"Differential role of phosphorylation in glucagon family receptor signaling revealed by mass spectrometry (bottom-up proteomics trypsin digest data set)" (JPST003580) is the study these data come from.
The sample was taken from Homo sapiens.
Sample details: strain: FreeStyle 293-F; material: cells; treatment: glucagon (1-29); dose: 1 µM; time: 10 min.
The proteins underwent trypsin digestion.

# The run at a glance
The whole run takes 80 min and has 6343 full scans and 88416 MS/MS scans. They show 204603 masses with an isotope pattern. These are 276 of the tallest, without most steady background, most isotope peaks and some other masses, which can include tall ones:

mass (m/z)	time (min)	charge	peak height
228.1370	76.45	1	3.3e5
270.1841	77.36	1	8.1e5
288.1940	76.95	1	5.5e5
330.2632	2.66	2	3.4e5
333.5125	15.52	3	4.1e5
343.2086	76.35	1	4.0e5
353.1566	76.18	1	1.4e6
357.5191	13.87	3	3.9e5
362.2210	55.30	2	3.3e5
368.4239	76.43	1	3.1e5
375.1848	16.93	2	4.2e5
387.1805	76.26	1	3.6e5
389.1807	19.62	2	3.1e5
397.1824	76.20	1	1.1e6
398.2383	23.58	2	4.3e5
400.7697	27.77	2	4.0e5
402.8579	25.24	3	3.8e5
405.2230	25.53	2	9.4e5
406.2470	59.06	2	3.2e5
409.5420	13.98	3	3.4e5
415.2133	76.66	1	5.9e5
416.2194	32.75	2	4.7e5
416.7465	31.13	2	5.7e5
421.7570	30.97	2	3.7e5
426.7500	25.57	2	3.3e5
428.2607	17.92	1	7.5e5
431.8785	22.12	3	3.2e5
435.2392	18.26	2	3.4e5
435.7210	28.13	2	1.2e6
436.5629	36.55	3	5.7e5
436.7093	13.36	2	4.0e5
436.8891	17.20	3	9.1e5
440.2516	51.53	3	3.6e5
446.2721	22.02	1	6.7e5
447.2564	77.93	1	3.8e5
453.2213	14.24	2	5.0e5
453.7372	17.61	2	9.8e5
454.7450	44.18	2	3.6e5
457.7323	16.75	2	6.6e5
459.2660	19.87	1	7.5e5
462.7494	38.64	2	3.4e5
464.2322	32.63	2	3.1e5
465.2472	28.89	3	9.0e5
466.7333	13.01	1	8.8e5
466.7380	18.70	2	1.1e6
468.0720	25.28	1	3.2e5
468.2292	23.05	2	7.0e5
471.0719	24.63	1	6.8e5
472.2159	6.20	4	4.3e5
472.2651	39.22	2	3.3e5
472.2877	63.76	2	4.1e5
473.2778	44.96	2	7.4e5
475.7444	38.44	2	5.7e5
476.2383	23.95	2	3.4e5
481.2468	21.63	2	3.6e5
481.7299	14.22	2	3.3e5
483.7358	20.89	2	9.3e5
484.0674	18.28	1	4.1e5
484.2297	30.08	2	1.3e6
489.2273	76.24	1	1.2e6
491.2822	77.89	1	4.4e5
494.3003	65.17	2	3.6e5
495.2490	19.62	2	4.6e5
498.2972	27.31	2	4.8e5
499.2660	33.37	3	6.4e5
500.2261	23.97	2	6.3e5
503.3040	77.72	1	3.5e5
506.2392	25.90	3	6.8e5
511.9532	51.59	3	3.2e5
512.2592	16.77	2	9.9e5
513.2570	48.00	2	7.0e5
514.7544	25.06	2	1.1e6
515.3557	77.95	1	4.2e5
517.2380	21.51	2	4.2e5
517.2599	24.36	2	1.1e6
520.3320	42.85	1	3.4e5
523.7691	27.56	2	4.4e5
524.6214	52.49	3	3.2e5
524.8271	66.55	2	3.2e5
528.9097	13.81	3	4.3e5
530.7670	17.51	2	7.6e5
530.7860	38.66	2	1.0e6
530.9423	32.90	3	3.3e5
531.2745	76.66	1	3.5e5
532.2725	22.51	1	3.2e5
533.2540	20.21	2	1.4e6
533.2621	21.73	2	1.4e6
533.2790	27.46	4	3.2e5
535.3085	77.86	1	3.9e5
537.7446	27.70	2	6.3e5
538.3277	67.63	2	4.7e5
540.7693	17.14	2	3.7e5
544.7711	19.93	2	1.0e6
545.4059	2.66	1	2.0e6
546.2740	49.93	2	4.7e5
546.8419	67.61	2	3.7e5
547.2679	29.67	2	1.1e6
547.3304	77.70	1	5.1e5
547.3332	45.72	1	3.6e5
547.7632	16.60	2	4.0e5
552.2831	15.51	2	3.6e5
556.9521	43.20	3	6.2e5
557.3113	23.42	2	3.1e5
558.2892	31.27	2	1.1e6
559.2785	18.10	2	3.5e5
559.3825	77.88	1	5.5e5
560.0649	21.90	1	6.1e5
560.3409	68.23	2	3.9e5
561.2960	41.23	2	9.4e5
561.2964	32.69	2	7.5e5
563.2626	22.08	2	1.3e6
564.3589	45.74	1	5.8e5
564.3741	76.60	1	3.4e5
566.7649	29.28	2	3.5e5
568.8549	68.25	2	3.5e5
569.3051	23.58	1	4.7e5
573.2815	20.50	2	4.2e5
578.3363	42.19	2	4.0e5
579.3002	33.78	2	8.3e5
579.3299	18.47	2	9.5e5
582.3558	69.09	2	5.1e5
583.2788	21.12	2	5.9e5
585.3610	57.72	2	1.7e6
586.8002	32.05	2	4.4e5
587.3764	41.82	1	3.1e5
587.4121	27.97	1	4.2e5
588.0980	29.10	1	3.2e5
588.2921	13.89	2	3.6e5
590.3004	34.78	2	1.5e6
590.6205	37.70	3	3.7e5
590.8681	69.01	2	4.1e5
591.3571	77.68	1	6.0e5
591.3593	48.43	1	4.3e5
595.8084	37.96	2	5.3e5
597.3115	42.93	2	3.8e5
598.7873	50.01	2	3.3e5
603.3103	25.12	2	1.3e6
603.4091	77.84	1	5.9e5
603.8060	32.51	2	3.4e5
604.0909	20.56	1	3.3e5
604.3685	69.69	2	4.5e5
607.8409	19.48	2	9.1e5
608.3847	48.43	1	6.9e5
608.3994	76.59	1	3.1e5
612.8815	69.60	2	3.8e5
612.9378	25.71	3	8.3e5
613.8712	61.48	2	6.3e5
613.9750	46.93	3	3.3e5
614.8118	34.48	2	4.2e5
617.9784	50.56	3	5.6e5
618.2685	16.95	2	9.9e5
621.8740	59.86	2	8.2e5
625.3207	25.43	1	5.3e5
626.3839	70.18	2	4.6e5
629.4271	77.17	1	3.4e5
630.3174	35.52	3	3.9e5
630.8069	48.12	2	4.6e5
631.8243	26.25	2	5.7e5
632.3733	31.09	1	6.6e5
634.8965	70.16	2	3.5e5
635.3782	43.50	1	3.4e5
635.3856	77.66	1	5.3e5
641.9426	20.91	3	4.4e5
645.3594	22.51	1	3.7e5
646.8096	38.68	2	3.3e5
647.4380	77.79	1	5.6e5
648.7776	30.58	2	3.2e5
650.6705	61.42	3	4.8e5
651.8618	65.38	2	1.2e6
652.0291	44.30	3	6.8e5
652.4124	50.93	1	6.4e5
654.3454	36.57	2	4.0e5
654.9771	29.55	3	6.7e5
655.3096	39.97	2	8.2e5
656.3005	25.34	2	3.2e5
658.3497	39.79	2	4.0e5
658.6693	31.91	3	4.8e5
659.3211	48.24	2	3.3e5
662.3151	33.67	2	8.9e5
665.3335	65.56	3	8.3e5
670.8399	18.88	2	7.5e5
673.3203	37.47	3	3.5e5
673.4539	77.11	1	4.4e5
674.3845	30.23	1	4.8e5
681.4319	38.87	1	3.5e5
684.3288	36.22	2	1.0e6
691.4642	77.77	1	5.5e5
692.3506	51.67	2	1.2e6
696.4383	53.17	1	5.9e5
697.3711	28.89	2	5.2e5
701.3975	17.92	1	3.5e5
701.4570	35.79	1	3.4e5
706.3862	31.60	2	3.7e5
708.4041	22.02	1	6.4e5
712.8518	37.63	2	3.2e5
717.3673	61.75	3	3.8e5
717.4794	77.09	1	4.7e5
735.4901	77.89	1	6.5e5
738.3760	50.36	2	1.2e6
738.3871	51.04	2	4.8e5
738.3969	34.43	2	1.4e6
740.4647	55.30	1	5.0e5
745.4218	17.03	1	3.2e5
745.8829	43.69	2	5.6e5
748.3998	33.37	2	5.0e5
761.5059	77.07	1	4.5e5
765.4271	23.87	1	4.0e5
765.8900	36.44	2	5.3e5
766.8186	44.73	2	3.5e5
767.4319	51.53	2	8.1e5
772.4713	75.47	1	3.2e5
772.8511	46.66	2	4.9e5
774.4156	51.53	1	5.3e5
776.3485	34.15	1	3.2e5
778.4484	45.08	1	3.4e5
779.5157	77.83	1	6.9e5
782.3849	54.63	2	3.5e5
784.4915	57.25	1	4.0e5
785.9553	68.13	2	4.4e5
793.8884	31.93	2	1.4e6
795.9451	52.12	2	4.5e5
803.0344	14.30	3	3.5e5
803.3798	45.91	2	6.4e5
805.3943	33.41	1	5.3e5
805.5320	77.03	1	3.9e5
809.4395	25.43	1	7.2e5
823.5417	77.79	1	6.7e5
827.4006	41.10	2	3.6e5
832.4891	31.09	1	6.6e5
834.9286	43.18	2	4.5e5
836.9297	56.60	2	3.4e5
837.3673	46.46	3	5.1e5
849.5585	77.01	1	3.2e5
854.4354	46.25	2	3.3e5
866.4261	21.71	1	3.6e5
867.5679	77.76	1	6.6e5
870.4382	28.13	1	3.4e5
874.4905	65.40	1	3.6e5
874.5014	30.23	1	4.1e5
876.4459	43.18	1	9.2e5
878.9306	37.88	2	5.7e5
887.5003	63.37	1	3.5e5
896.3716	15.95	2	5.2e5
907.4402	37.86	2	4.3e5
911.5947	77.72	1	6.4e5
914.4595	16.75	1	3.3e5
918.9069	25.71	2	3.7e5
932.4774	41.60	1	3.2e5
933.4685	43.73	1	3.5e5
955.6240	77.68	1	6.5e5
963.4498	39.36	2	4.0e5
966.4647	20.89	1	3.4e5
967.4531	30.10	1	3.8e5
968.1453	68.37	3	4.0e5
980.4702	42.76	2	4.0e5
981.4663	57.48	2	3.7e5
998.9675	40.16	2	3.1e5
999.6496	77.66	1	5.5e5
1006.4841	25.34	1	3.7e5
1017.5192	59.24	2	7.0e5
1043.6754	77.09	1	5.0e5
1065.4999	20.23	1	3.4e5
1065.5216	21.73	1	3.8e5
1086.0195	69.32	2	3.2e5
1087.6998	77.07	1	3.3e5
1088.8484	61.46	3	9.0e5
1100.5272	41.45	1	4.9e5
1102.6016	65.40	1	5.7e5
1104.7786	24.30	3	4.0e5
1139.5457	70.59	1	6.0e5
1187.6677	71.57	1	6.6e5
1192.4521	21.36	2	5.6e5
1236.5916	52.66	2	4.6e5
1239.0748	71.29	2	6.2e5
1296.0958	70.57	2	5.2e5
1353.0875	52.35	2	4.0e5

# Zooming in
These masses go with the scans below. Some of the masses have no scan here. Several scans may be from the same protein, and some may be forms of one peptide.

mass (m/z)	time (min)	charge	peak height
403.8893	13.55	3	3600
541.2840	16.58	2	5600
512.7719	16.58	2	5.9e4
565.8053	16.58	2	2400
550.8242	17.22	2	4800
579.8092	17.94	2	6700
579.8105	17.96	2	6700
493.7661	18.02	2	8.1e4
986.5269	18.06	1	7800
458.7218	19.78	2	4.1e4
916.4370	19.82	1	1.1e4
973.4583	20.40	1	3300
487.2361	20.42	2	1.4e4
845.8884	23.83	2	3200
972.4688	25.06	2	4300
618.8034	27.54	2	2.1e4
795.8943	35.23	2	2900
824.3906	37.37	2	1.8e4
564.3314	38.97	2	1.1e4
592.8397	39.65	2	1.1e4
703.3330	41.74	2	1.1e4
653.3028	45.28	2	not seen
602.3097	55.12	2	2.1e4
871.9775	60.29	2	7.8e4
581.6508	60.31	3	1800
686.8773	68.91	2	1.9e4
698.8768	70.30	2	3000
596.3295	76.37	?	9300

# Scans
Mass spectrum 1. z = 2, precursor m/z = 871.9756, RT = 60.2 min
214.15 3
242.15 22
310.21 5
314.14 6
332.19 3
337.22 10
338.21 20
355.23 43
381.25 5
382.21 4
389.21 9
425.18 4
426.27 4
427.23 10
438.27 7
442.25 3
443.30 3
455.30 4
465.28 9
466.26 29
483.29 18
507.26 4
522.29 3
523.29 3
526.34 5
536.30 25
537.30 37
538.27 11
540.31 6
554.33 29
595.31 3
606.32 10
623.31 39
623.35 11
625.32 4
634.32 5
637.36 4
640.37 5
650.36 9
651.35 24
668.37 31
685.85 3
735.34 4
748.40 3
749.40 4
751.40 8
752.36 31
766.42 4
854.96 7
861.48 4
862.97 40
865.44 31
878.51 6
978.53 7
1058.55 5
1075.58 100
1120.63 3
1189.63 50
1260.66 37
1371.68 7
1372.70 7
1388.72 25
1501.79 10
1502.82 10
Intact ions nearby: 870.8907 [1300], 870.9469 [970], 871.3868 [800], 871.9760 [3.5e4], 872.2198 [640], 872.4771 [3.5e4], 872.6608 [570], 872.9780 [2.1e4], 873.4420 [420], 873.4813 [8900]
Hits:
1. QLLQANPILESFGNAK (almost certain)
What each peak is: 214.15 = a2; 242.15 = b2; 332.19 = y3; 337.22 = b3-H2O; 338.21 = b3-NH3; 355.23 = b3; 389.21 = y4; 426.27 = internal-LLQA; 427.23 = internal-LQAN; 438.27 = internal-NPIL; 455.30 = a4; 465.28 = b4-H2O; 466.26 = b4-NH3; 483.29 = b4; 526.34 = a5; 537.30 = b5-NH3; 554.33 = b5; 595.31 = y11²⁺; 623.31 = y6; 640.37 = a6; 650.36 = b6-H2O; 651.35 = b6-NH3; 668.37 = b6; 685.85 = y13-H2O²⁺; 735.34 = y7-NH3; 748.40 = b7-NH3; 751.40 = y14²⁺; 752.36 = y7; 861.48 = b8-NH3; 862.97 = p-H2O²⁺; 865.44 = y8; 878.51 = b8; 978.53 = y9; 1058.55 = y10-NH3; 1075.58 = y10; 1120.63 = b10; 1189.63 = y11; 1260.66 = y12; 1371.68 = y13-NH3; 1388.72 = y13; 1501.79 = y14

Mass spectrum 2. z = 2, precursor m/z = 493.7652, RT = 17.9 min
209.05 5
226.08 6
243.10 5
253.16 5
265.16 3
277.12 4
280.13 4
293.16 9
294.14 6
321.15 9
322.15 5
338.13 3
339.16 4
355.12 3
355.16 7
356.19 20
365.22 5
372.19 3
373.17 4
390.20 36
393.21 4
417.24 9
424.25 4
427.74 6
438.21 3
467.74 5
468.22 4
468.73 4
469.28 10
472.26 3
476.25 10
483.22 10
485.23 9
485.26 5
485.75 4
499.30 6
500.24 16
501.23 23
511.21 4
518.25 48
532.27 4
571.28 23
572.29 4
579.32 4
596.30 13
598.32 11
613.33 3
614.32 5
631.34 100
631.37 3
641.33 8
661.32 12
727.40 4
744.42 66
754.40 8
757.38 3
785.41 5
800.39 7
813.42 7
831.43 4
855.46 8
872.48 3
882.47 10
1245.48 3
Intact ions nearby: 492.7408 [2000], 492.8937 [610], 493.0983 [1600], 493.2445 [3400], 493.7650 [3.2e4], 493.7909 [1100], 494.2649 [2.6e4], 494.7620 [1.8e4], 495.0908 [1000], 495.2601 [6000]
Hits:
1. NQILQNEK (almost certain)
What each peak is: 226.08 = b2-NH3; 339.16 = b3-NH3; 356.19 = b3; 372.19 = y3-H2O; 373.17 = y3-NH3; 390.20 = y3; 427.74 = y7-H2O²⁺; 469.28 = b4; 485.23 = internal-LQNE; 500.24 = y4-H2O; 501.23 = y4-NH3; 518.25 = y4; 579.32 = b5-H2O; 613.33 = y5-H2O; 614.32 = y5-NH3; 631.34 = y5; 727.40 = y6-NH3; 744.42 = y6; 855.46 = y7-NH3; 872.48 = y7

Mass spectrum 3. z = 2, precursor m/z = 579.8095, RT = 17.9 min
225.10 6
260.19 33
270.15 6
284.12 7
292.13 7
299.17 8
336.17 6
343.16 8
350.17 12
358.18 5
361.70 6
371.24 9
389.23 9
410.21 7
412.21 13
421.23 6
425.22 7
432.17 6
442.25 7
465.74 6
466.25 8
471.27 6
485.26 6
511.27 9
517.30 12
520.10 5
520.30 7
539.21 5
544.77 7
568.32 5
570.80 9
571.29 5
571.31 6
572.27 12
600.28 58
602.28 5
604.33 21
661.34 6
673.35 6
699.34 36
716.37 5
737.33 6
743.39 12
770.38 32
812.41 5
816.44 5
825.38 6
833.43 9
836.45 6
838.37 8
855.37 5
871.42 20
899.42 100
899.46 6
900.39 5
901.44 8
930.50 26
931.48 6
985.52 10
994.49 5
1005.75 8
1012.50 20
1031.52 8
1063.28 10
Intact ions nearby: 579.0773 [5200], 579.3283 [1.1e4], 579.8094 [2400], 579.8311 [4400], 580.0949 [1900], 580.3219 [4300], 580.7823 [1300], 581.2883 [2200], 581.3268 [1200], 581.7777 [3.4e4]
Hits:
1. [Carbamidomethyl]-REQEVAELK (about even)
2. RE[Carbamidomethyl]QEVAELK (less likely)
Positional isomers that this scan does not fully resolve.
What each peak is (best match): 260.19 = y2; 292.13 = b4-NH3²⁺; 350.17 = b5²⁺; 389.23 = y3; 570.80 = p-H2O²⁺; 571.29 = p-NH3²⁺; 572.27 = a4; 600.28 = b4; 699.34 = b5; 770.38 = b6; 816.44 = y7; 899.42 = b7; 994.49 = b8-H2O; 1012.50 = b8

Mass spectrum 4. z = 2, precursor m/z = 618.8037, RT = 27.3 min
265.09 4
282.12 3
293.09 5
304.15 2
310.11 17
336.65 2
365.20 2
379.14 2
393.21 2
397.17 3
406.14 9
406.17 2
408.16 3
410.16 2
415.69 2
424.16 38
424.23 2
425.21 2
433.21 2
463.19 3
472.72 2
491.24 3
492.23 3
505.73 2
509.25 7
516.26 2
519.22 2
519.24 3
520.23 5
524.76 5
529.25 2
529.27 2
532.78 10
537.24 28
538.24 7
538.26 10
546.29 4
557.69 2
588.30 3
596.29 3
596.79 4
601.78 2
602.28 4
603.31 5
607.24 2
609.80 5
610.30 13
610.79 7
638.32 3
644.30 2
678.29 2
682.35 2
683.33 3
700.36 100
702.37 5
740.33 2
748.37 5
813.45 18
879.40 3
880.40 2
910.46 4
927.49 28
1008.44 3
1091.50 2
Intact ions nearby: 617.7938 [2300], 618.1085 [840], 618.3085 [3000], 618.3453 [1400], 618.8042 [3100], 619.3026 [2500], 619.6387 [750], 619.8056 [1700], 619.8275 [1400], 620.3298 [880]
Hits:
1. [Carbamidomethyl]-DHNIPGELER (more likely than not)
2. D[Carbamidomethyl]HNIPGELER (less likely)
Positional isomers that this scan does not fully resolve.
What each peak is (best match): 282.12 = a2; 310.11 = b2; 406.14 = b3-H2O; 424.16 = b3; 509.25 = a4; 532.78 = y9²⁺; 537.24 = b4; 546.29 = y4; 603.31 = y5; 609.80 = p-H2O²⁺; 682.35 = y6-H2O; 700.36 = y6; 813.45 = y7; 910.46 = y8-NH3; 927.49 = y8

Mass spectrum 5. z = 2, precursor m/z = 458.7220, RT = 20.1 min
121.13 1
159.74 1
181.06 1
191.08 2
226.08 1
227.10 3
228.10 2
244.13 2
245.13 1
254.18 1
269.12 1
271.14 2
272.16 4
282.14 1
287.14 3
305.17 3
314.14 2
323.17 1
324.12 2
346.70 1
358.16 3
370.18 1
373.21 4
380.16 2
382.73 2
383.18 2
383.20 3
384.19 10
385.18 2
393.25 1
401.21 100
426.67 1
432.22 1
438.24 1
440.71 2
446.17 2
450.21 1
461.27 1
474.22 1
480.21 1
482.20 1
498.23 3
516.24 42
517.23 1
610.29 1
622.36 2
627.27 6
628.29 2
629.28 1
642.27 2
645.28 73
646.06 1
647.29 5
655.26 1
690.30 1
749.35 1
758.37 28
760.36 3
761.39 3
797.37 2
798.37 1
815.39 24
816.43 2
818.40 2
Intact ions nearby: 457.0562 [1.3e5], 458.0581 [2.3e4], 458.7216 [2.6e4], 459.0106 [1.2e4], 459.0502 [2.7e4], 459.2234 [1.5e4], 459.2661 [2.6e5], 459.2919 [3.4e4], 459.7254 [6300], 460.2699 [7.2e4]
Hits:
1. TGLEDPER (almost certain)
What each peak is: 227.10 = internal-PE; 272.16 = b3; 287.14 = y2-NH3; 314.14 = y5-H2O²⁺; 358.16 = internal-LED; 383.20 = b4-H2O; 384.19 = y3-NH3; 401.21 = y3; 450.21 = p-NH3²⁺; 498.23 = y4-H2O; 516.24 = b5; 627.27 = y5-H2O; 645.28 = y5; 758.37 = y6; 797.37 = y7-H2O; 798.37 = y7-NH3; 815.39 = y7

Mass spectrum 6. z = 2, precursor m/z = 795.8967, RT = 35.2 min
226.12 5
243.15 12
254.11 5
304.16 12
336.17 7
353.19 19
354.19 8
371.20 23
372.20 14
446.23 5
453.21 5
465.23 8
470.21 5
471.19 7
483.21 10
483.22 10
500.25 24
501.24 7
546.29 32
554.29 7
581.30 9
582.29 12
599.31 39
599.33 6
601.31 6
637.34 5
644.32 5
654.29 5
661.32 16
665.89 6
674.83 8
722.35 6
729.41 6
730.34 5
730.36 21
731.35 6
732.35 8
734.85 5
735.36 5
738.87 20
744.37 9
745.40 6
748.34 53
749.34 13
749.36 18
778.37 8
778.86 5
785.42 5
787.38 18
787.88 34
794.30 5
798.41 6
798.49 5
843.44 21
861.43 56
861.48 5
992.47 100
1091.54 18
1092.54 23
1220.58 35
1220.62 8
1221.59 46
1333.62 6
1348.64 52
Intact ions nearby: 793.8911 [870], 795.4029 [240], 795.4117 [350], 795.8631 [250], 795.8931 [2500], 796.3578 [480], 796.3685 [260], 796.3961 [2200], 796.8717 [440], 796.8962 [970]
Hits:
1. NKQEVMISDLEER (almost certain)
What each peak is: 226.12 = b2-NH3; 243.15 = b2; 304.16 = y2; 353.19 = b3-H2O; 371.20 = b3; 483.22 = b4-NH3; 500.25 = b4; 546.29 = y4; 581.30 = b5-H2O; 582.29 = b5-NH3; 599.31 = b5; 644.32 = b11²⁺; 661.32 = y5; 674.83 = y11²⁺; 730.34 = y6-H2O; 730.36 = b6; 738.87 = y12²⁺; 748.34 = y6; 787.38 = p-NH3²⁺; 787.88 = p-NH3²⁺ iso1; 843.44 = b7; 861.43 = y7; 992.47 = y8; 1091.54 = y9; 1092.54 = y9 iso1; 1220.58 = y10; 1221.59 = y10 iso1; 1348.64 = y11

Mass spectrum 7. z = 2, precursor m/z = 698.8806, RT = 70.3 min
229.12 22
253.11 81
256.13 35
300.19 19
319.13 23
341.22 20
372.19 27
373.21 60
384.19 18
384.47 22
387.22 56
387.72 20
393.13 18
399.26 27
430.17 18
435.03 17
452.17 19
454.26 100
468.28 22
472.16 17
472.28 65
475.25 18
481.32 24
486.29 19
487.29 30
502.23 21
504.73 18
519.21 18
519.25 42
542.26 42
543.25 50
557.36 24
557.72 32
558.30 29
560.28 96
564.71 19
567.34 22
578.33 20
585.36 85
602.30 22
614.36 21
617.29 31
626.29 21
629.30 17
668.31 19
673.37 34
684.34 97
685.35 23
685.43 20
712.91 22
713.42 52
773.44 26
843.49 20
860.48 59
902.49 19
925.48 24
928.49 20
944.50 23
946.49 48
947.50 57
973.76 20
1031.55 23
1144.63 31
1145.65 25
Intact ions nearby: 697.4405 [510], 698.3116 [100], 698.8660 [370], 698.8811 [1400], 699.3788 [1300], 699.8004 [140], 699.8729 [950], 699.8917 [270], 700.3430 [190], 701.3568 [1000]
Hits:
1. VVSSVLQFGNISF (almost certain)
What each peak is: 253.11 = y2; 341.22 = internal-VLQ; 372.19 = internal-GNIS; 373.21 = b4; 387.22 = internal-SSVL; 454.26 = b5-H2O; 472.28 = b5; 519.25 = y5-H2O; 557.36 = a6; 567.34 = b6-H2O; 585.36 = b6; 684.34 = y6; 685.43 = a7; 713.42 = b7; 860.48 = b8; 925.48 = y8; 1031.55 = b10; 1144.63 = b11

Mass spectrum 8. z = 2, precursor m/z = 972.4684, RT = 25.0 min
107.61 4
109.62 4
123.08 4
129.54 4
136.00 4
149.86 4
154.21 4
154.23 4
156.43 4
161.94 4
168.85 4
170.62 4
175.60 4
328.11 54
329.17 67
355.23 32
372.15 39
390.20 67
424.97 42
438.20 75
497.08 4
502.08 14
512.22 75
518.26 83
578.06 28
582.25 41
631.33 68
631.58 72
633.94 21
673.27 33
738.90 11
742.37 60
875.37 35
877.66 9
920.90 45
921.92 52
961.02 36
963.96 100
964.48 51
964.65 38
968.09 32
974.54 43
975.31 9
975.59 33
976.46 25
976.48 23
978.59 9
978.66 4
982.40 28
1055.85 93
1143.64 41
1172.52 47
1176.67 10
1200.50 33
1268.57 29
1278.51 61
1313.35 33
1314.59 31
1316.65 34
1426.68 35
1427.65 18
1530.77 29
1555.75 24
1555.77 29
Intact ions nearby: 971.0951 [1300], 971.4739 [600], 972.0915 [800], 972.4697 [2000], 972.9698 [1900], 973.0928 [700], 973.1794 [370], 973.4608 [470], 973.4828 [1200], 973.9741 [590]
Hits: no peptide assigned

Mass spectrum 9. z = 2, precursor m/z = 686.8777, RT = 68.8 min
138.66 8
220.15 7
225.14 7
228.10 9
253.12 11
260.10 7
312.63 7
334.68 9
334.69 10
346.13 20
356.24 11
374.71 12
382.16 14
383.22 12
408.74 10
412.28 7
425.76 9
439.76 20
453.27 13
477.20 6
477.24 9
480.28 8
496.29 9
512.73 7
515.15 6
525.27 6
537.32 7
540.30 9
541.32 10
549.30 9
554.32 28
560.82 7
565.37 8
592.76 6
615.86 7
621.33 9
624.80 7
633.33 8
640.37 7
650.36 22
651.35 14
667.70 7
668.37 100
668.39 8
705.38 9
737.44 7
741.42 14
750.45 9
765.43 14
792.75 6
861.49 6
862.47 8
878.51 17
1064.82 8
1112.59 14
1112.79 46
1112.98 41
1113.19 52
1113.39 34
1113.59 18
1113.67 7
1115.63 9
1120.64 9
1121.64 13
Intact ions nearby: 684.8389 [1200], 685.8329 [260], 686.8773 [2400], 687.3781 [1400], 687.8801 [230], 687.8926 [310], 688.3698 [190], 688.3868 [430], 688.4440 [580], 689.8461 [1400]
Relative to scan 1, this peptide measures about 370.20 Da lighter. The peaks in common include scan 1's b5, b6, b8 and b10. Shifted by that mass: that scan's y6 to 253.12 (y2 here), y7 to 382.16 (y3 here), y10 to 705.38 (y6 here).
Hits:
1. QLLQANPILESF (almost certain)
What each peak is: 253.12 = y2; 382.16 = y3; 453.27 = internal-PILE; 477.24 = y4-H2O; 540.30 = internal-PILES; 554.32 = b5; 650.36 = b6-H2O; 651.35 = b6-NH3; 668.37 = b6; 705.38 = y6; 765.43 = b7; 861.49 = b8-NH3; 878.51 = b8; 1113.59 = y10-H2O; 1120.64 = b10

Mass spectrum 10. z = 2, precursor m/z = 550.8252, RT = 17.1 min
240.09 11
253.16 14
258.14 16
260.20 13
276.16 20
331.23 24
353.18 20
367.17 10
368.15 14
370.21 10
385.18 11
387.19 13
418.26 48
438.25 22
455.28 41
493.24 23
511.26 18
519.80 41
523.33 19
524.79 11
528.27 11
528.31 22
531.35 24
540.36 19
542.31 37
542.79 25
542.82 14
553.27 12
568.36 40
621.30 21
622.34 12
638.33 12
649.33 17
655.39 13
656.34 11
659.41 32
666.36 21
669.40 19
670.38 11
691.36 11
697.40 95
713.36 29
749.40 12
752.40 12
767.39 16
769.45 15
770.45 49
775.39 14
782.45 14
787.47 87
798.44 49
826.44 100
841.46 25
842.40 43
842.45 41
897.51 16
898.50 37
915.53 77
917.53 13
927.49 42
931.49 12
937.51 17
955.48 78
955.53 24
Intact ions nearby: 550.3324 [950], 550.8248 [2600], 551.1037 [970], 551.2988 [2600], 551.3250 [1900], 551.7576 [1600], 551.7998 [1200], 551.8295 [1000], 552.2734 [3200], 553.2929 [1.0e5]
Hits:
1. [Carbamidomethyl]-KQQQLSALK (more likely than not)
2. K[Carbamidomethyl]QQQLSALK (less likely)
Positional isomers that this scan does not fully resolve.
What each peak is (best match): 260.20 = y2; 331.23 = y3; 370.21 = internal-QQL; 385.18 = internal-QQQ; 418.26 = y4; 531.35 = y5; 542.31 = p-NH3²⁺; 553.27 = b4-NH3; 659.41 = y6; 666.36 = b5-NH3; 752.40 = b6-H2O; 769.45 = y7-H2O; 770.45 = y7-NH3; 787.47 = y7; 841.46 = b7; 897.51 = y8-H2O; 898.50 = y8-NH3; 915.53 = y8; 937.51 = b8-NH3

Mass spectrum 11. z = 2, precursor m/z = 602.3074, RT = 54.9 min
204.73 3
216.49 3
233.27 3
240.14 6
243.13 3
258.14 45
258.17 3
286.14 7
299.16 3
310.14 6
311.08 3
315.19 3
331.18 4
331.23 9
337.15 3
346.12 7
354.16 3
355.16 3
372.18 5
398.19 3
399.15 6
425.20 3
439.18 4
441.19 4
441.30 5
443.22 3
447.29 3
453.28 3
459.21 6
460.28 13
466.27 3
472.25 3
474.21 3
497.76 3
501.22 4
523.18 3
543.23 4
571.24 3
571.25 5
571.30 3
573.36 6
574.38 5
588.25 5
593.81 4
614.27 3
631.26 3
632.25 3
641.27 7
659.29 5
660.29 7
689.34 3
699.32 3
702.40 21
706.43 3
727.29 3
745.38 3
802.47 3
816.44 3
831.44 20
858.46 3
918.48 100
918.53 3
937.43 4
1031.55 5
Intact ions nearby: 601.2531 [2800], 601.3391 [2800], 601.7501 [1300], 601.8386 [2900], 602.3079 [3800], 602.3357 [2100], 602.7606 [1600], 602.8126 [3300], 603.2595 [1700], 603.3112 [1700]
Hits:
1. [Carbamidomethyl]-DLSEELEALK (more likely than not)
2. D[Carbamidomethyl]LSEELEALK (less likely)
Positional isomers that this scan does not fully resolve.
What each peak is (best match): 243.13 = internal-EL; 258.14 = a2; 286.14 = b2; 331.23 = y3; 346.12 = internal-SEE; 354.16 = internal-EEL-H2O; 355.16 = b3-H2O; 372.18 = internal-EEL; 443.22 = internal-ELEA; 459.21 = internal-LSEE; 460.28 = y4; 573.36 = y5; 593.81 = p-NH3²⁺; 631.26 = b5; 702.40 = y6; 831.44 = y7; 918.48 = y8; 1031.55 = y9

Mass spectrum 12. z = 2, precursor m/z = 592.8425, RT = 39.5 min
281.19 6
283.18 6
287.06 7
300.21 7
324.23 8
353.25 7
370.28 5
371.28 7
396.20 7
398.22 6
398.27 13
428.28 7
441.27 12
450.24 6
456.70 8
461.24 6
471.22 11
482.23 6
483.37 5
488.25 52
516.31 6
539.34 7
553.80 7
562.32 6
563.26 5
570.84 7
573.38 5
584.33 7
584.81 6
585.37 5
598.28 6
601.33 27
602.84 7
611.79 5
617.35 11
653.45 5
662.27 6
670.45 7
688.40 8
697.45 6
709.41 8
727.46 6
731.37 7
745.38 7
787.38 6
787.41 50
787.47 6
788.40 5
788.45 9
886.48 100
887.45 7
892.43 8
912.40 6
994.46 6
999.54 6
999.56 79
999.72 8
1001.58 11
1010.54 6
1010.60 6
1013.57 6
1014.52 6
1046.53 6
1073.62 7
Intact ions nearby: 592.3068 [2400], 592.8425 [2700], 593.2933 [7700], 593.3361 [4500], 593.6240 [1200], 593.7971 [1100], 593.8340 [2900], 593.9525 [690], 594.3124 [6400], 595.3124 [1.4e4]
Hits:
1. [Carbamidomethyl]-KLVWIPSER (more likely than not)
2. K[Carbamidomethyl]LVWIPSER (less likely)
Positional isomers that this scan does not fully resolve.
What each peak is (best match): 370.28 = a3; 398.27 = b3; 441.27 = b7²⁺; 471.22 = y4-NH3; 488.25 = y4; 584.33 = p-NH3²⁺; 601.33 = y5; 697.45 = b5; 787.41 = y6; 886.48 = y7; 999.56 = y8

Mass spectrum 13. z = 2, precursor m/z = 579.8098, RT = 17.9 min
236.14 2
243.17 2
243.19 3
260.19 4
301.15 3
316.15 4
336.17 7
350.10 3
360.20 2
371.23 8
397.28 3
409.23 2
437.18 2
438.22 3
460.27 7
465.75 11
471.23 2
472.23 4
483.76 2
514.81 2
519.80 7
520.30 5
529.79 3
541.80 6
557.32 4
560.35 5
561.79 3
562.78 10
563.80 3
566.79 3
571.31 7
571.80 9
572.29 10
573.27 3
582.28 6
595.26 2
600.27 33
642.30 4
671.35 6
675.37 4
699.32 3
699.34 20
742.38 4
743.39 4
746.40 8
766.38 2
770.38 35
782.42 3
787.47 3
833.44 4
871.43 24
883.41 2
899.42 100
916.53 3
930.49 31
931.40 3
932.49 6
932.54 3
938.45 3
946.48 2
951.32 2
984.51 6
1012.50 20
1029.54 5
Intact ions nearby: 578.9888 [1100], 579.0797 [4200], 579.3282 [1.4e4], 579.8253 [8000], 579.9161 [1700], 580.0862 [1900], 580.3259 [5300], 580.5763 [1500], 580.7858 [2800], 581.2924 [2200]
Hits:
1. [Carbamidomethyl]-REQEVAELK (less likely)
2. RE[Carbamidomethyl]QEVAELK (less likely)
Positional isomers that this scan does not fully resolve.
What each peak is (best match): 243.17 = y2-NH3; 260.19 = y2; 371.23 = y3-H2O; 460.27 = y4; 471.23 = b3; 600.27 = b4; 671.35 = y6-NH3; 699.34 = b5; 742.38 = a6; 770.38 = b6; 871.43 = a7; 899.42 = b7; 984.51 = a8; 1012.50 = b8

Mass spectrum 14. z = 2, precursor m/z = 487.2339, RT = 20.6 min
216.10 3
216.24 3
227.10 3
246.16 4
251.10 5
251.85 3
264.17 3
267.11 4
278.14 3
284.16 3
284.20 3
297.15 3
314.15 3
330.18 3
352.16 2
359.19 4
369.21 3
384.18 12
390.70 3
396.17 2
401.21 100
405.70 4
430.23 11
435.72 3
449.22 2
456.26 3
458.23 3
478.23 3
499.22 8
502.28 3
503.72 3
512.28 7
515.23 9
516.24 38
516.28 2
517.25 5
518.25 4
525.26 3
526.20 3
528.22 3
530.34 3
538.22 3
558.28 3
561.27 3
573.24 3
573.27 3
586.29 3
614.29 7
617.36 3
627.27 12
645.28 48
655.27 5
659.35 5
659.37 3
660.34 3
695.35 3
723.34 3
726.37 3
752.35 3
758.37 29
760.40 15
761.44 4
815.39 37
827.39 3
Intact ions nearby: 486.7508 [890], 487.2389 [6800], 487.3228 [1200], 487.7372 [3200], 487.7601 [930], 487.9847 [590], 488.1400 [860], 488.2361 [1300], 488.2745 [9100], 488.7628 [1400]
Compared with scan 5, this peptide measures about 57.02 Da heavier. Shared peaks include that scan's y3, y5, y6 and y7.
Hits:
1. [Carbamidomethyl]-TGLEDPER (highly likely)
What each peak is: 216.10 = b2; 227.10 = internal-PE; 384.18 = y3-NH3; 401.21 = y3; 430.23 = a4; 458.23 = b4; 478.23 = p-H2O²⁺; 499.22 = y4-NH3; 516.24 = y4; 627.27 = y5-H2O; 645.28 = y5; 758.37 = y6; 815.39 = y7

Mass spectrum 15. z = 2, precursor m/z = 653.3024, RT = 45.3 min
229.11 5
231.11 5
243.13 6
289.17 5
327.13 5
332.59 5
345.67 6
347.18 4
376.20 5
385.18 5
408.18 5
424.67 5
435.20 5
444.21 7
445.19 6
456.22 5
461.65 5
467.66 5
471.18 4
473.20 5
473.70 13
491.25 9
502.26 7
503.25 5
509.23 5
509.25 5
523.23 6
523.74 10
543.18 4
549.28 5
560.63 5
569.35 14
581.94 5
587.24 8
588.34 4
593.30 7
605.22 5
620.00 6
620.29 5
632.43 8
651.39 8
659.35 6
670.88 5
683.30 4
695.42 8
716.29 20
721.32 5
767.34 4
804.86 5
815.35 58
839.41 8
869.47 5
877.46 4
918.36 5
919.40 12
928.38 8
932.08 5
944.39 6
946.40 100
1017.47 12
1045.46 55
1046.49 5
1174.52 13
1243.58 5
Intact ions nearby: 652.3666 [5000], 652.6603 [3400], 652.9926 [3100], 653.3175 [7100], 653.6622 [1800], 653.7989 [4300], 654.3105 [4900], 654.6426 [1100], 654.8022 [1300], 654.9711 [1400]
Hits:
1. EERGDEVMVEL (almost certain)
What each peak is: 243.13 = y2-H2O; 408.18 = b7²⁺; 473.70 = b8²⁺; 491.25 = y4; 523.23 = b9²⁺; 587.24 = b5; 716.29 = b6; 815.35 = b7; 928.38 = b8-H2O; 946.40 = b8; 1017.47 = a9; 1045.46 = b9; 1174.52 = b10

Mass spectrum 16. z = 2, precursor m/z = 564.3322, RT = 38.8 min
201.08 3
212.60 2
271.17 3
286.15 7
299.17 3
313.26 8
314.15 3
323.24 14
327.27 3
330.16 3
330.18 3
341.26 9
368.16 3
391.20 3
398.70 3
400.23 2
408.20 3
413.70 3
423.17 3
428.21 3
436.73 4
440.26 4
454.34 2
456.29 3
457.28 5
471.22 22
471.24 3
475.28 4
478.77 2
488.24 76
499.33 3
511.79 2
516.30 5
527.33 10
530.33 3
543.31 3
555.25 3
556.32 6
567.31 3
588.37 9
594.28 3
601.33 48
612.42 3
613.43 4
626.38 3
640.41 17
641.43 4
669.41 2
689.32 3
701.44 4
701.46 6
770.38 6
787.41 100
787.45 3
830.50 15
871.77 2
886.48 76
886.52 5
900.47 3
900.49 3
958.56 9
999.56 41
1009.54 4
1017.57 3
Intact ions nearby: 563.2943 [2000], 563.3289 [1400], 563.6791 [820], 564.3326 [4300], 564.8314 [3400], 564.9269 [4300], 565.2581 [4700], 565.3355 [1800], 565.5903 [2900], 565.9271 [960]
Hits:
1. KLVWIPSER (almost certain)
What each peak is: 286.15 = y2-H2O; 313.26 = a3; 323.24 = b3-H2O; 341.26 = b3; 391.20 = y3; 471.22 = y4-NH3; 488.24 = y4; 499.33 = a4; 527.33 = b4; 601.33 = y5; 612.42 = a5; 640.41 = b5; 770.38 = y6-NH3; 787.41 = y6; 886.48 = y7; 999.56 = y8

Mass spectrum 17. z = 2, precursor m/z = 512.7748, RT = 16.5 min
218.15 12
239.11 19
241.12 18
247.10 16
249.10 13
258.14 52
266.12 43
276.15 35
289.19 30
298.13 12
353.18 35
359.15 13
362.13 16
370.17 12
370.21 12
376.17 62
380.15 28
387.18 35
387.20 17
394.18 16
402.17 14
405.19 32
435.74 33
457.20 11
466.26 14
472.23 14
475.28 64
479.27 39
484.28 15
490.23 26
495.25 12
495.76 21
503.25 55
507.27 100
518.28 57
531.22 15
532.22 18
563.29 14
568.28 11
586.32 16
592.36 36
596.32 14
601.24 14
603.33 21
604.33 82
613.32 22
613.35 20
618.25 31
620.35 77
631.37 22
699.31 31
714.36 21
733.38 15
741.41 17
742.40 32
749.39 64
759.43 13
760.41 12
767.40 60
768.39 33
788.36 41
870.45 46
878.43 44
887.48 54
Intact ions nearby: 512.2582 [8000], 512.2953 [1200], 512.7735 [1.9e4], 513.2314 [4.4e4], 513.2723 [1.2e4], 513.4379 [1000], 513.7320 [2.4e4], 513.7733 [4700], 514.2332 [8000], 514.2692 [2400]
Hits:
1. HQQLLEEK (almost certain)
What each peak is: 249.10 = b2-NH3; 258.14 = y2-H2O; 266.12 = b2; 276.15 = y2; 370.21 = internal-QQL; 376.17 = b3-H2O; 387.18 = y3-H2O; 394.18 = b3; 405.19 = y3; 435.74 = y7-NH3²⁺; 479.27 = a4; 484.28 = internal-QLLE; 490.23 = b4-NH3; 507.27 = b4; 518.28 = y4; 592.36 = a5; 603.33 = b5-NH3; 613.35 = y5-H2O; 620.35 = b5; 631.37 = y5; 741.41 = y6-H2O; 742.40 = y6-NH3; 749.39 = b6; 759.43 = y6; 870.45 = y7-NH3; 878.43 = b7; 887.48 = y7

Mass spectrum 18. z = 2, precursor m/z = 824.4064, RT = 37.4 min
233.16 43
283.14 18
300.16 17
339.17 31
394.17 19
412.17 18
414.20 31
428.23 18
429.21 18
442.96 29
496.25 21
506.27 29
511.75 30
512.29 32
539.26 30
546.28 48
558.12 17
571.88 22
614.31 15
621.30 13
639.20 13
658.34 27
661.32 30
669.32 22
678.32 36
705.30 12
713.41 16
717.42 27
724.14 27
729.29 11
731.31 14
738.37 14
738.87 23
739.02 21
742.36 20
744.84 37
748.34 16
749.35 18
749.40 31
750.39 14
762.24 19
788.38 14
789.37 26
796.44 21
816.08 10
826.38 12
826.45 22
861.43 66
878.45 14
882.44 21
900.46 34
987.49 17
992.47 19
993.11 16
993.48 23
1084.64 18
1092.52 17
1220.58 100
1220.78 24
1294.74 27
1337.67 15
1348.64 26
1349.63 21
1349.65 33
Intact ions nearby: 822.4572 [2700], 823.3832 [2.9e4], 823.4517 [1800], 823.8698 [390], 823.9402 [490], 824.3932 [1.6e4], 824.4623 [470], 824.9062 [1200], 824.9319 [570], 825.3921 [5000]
Compared with scan 6, this peptide measures about 57.02 Da heavier. The peaks in common include that scan's y4, y5, y6, y7, y8, y10, y11 and y12²⁺. Shifted by that mass: that scan's b2 to 300.16, b3 to 428.23, b7 to 900.46.
Hits:
1. [Carbamidomethyl]-NKQEVMISDLEER (highly likely)
What each peak is: 283.14 = b2-NH3; 300.16 = b2; 428.23 = b3; 539.26 = b4-H2O; 546.28 = y4; 661.32 = y5; 731.31 = y6-NH3; 738.87 = y12²⁺; 748.34 = y6; 861.43 = y7; 882.44 = b7-H2O; 900.46 = b7; 987.49 = b8; 992.47 = y8; 993.48 = y8 iso1; 1220.58 = y10; 1348.64 = y11; 1349.65 = y11 iso1

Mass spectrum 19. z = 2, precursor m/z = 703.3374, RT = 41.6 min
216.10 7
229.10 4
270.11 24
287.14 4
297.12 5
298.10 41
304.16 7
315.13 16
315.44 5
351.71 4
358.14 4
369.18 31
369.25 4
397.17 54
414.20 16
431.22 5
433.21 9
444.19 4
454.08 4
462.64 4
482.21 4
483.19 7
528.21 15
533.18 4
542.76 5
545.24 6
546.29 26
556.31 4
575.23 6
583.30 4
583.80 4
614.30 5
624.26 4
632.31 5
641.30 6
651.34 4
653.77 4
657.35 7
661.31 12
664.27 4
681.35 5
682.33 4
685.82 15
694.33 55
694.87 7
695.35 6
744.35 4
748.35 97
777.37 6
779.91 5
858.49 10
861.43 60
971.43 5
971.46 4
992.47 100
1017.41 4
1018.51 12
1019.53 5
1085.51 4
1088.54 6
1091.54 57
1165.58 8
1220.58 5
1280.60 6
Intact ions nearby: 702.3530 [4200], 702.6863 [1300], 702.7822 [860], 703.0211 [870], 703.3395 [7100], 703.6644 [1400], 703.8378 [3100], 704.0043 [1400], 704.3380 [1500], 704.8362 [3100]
Hits:
1. QE[Carbamidomethyl]VMISDLEER (less likely)
2. [Carbamidomethyl]-QEVMISDLEER (less likely)
Positional isomers that this scan does not fully resolve.
What each peak is (best match): 297.12 = b2-H2O; 298.10 = b2-NH3; 304.16 = y2; 397.17 = b3-NH3; 414.20 = b3; 431.22 = y7²⁺; 433.21 = y3; 545.24 = b4; 546.29 = y4; 641.30 = b5-NH3; 661.31 = y5; 694.33 = p-H2O²⁺; 748.35 = y6; 861.43 = y7; 992.47 = y8; 1091.54 = y9

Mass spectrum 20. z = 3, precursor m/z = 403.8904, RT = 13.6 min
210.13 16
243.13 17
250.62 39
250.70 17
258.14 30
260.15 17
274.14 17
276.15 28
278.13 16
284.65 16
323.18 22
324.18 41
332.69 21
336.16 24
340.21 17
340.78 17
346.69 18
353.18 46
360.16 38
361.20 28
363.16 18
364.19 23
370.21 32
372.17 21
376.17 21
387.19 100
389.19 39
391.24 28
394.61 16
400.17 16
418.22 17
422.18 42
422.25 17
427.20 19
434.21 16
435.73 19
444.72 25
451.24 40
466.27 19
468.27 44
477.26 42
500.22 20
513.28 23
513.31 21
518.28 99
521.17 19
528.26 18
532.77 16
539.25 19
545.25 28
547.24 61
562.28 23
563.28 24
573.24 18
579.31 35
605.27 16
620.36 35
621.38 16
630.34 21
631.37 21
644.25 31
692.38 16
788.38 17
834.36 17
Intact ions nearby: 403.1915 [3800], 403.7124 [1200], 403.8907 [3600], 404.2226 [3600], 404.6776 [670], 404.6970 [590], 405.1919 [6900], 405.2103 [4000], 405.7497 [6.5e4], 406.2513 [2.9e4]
Hits:
1. KH[Carbamidomethyl]QQLLEEK (less likely)
2. [Carbamidomethyl]-KHQQLLEEK (less likely)
Positional isomers that this scan does not fully resolve.
What each peak is (best match): 276.15 = y2; 323.18 = b2; 346.69 = b5²⁺; 370.21 = internal-QQL; 387.19 = y3-H2O; 434.21 = b3-NH3; 435.73 = y7-NH3²⁺; 451.24 = b3; 518.28 = y4; 532.77 = y8-NH3²⁺; 562.28 = b4-NH3; 579.31 = b4; 631.37 = y5; 692.38 = b5

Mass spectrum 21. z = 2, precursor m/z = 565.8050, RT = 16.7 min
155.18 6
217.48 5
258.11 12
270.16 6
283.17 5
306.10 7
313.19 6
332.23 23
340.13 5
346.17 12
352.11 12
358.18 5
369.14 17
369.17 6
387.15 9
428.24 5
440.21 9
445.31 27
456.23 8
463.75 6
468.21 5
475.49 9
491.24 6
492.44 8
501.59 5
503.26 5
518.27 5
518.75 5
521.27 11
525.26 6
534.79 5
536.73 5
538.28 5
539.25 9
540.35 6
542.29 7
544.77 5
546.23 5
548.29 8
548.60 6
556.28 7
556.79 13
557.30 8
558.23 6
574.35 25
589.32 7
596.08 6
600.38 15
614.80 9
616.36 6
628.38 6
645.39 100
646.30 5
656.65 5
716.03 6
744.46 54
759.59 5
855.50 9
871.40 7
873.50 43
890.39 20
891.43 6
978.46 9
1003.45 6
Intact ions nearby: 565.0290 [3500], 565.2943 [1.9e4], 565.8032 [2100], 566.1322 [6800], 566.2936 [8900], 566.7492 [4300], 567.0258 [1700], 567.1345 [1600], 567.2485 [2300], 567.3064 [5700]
Hits:
1. EQEVAELK[Carbamidomethyl]K (more likely than not)
2. EQEVAELKK[Carbamidomethyl] (less likely)
Positional isomers that this scan does not fully resolve.
What each peak is (best match): 258.11 = b2; 332.23 = y2; 369.14 = b3-H2O; 387.15 = b3; 428.24 = y7-H2O²⁺; 445.31 = y3; 468.21 = b4-H2O; 539.25 = b5-H2O; 556.79 = p-H2O²⁺; 574.35 = y4; 645.39 = y5; 744.46 = y6; 855.50 = y7-H2O; 873.50 = y7

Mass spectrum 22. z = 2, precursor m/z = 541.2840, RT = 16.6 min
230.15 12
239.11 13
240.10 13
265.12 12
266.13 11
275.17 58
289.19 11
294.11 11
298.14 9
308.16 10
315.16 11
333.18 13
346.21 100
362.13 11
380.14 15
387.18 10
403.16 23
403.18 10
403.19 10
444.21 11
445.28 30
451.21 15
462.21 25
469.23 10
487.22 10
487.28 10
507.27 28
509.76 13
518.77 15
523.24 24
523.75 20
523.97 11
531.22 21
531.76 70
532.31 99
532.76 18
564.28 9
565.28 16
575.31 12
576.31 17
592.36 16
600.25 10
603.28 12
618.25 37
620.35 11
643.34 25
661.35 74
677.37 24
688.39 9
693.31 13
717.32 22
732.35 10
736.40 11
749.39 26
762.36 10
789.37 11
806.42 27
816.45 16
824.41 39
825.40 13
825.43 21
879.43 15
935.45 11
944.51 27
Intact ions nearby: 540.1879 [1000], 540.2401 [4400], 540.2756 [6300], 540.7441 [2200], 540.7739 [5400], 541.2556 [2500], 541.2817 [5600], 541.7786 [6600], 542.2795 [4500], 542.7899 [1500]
Compared with scan 17, this peptide measures about 57.02 Da heavier. Recurring here: that scan's b2, b4, b5 and b6. Moved by the same mass: scan 17's b7 to 935.45, y2 to 333.18, y3 to 462.21, y4 to 575.31, y5 to 688.39.
Hits:
1. HQQLLEE[Carbamidomethyl]K (more likely than not)
What each peak is: 266.13 = b2; 315.16 = y2-H2O; 333.18 = y2; 444.21 = y3-H2O; 462.21 = y3; 507.27 = b4; 575.31 = y4; 592.36 = a5; 620.35 = b5; 688.39 = y5; 749.39 = b6; 816.45 = y6; 935.45 = b7; 944.51 = y7

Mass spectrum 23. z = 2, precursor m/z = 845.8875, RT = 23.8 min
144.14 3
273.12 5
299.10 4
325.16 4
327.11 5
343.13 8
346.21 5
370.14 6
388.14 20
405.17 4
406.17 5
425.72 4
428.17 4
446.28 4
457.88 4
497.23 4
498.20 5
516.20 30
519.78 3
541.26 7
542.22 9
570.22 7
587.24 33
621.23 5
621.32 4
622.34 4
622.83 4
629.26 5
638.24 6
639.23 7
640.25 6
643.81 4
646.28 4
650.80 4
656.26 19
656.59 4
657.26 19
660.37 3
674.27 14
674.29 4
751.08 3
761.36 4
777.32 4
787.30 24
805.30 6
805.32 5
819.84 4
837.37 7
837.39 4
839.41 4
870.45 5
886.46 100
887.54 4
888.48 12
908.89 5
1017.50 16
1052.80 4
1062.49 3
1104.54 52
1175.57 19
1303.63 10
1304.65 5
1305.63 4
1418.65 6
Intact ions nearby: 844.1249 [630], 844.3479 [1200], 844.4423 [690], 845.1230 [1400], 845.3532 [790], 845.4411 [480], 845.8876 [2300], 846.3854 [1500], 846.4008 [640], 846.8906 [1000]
Hits:
1. [Carbamidomethyl]-NTDQASMPENTVAQK (more likely than not)
What each peak is: 273.12 = b2; 346.21 = y3; 370.14 = b3-H2O; 388.14 = b3; 498.20 = b4-H2O; 516.20 = b4; 541.26 = internal-PENTV; 570.22 = b5-NH3; 587.24 = b5; 643.81 = y12-NH3²⁺; 646.28 = a6; 656.26 = b6-H2O; 660.37 = y6; 674.27 = b6; 777.32 = a7; 787.30 = b7-H2O; 805.32 = b7; 837.37 = p-NH3²⁺; 886.46 = y8; 1017.50 = y9; 1104.54 = y10; 1175.57 = y11; 1303.63 = y12; 1418.65 = y13

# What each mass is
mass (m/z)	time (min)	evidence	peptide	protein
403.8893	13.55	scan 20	KH[Carbamidomethyl]QQLLEEK (only a guess)	MYH10, if the peptide is right
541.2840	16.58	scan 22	HQQLLEE[Carbamidomethyl]K (uncertain)	MYH10, if the peptide is right
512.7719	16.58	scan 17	HQQLLEEK	MYH10
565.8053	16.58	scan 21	EQEVAELK[Carbamidomethyl]K (uncertain)	MYH10, if the peptide is right
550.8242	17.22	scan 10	[Carbamidomethyl]-KQQQLSALK (site uncertain)	MYH10
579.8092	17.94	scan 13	[Carbamidomethyl]-REQEVAELK (only a guess)	MYH10, if the peptide is right
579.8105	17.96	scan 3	[Carbamidomethyl]-REQEVAELK (only a guess)	MYH10, if the peptide is right
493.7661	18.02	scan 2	NQILQNEK	MYH10
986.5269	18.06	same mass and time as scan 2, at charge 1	NQILQNEK	MYH10
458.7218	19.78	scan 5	TGLEDPER	MYH10
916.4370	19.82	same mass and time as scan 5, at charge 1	TGLEDPER	MYH10
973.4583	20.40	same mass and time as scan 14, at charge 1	[Carbamidomethyl]-TGLEDPER	MYH10
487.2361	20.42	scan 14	[Carbamidomethyl]-TGLEDPER	MYH10
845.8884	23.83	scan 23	[Carbamidomethyl]-NTDQASMPENTVAQK (uncertain)	MYH10, if the peptide is right
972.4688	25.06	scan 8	unassigned	-
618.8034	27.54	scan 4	[Carbamidomethyl]-DHNIPGELER (site uncertain)	MYH10
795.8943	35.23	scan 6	NKQEVMISDLEER	MYH10
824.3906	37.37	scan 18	[Carbamidomethyl]-NKQEVMISDLEER	MYH10
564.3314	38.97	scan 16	KLVWIPSER	MYH10
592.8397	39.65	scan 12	[Carbamidomethyl]-KLVWIPSER (site uncertain)	MYH10
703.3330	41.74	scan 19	QE[Carbamidomethyl]VMISDLEER (only a guess)	MYH10, if the peptide is right
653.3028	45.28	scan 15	EERGDEVMVEL	MYH10
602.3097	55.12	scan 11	[Carbamidomethyl]-DLSEELEALK (site uncertain)	MYH10
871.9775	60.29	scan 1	QLLQANPILESFGNAK	MYH10
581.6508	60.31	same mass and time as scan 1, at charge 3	QLLQANPILESFGNAK	MYH10
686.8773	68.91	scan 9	QLLQANPILESF	MYH10
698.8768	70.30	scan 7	VVSSVLQFGNISF	MYH10
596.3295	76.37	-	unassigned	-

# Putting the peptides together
- Scans 1, 2, 4, 5, 6, 7, 9, 10, 11, 12, 14, 15, 16, 17 and 18: 12 peptides of Myosin-10 (MYH10, P35580). These scans cover residues 5-12, 34-42, 52-62, 207-232, 349-361, 809-817, 882-889, 938-945, 1030-1042 and 1143-1152 of its 1976 residues. Scans 3, 13, 19, 20, 21, 22 and 23 may belong here too.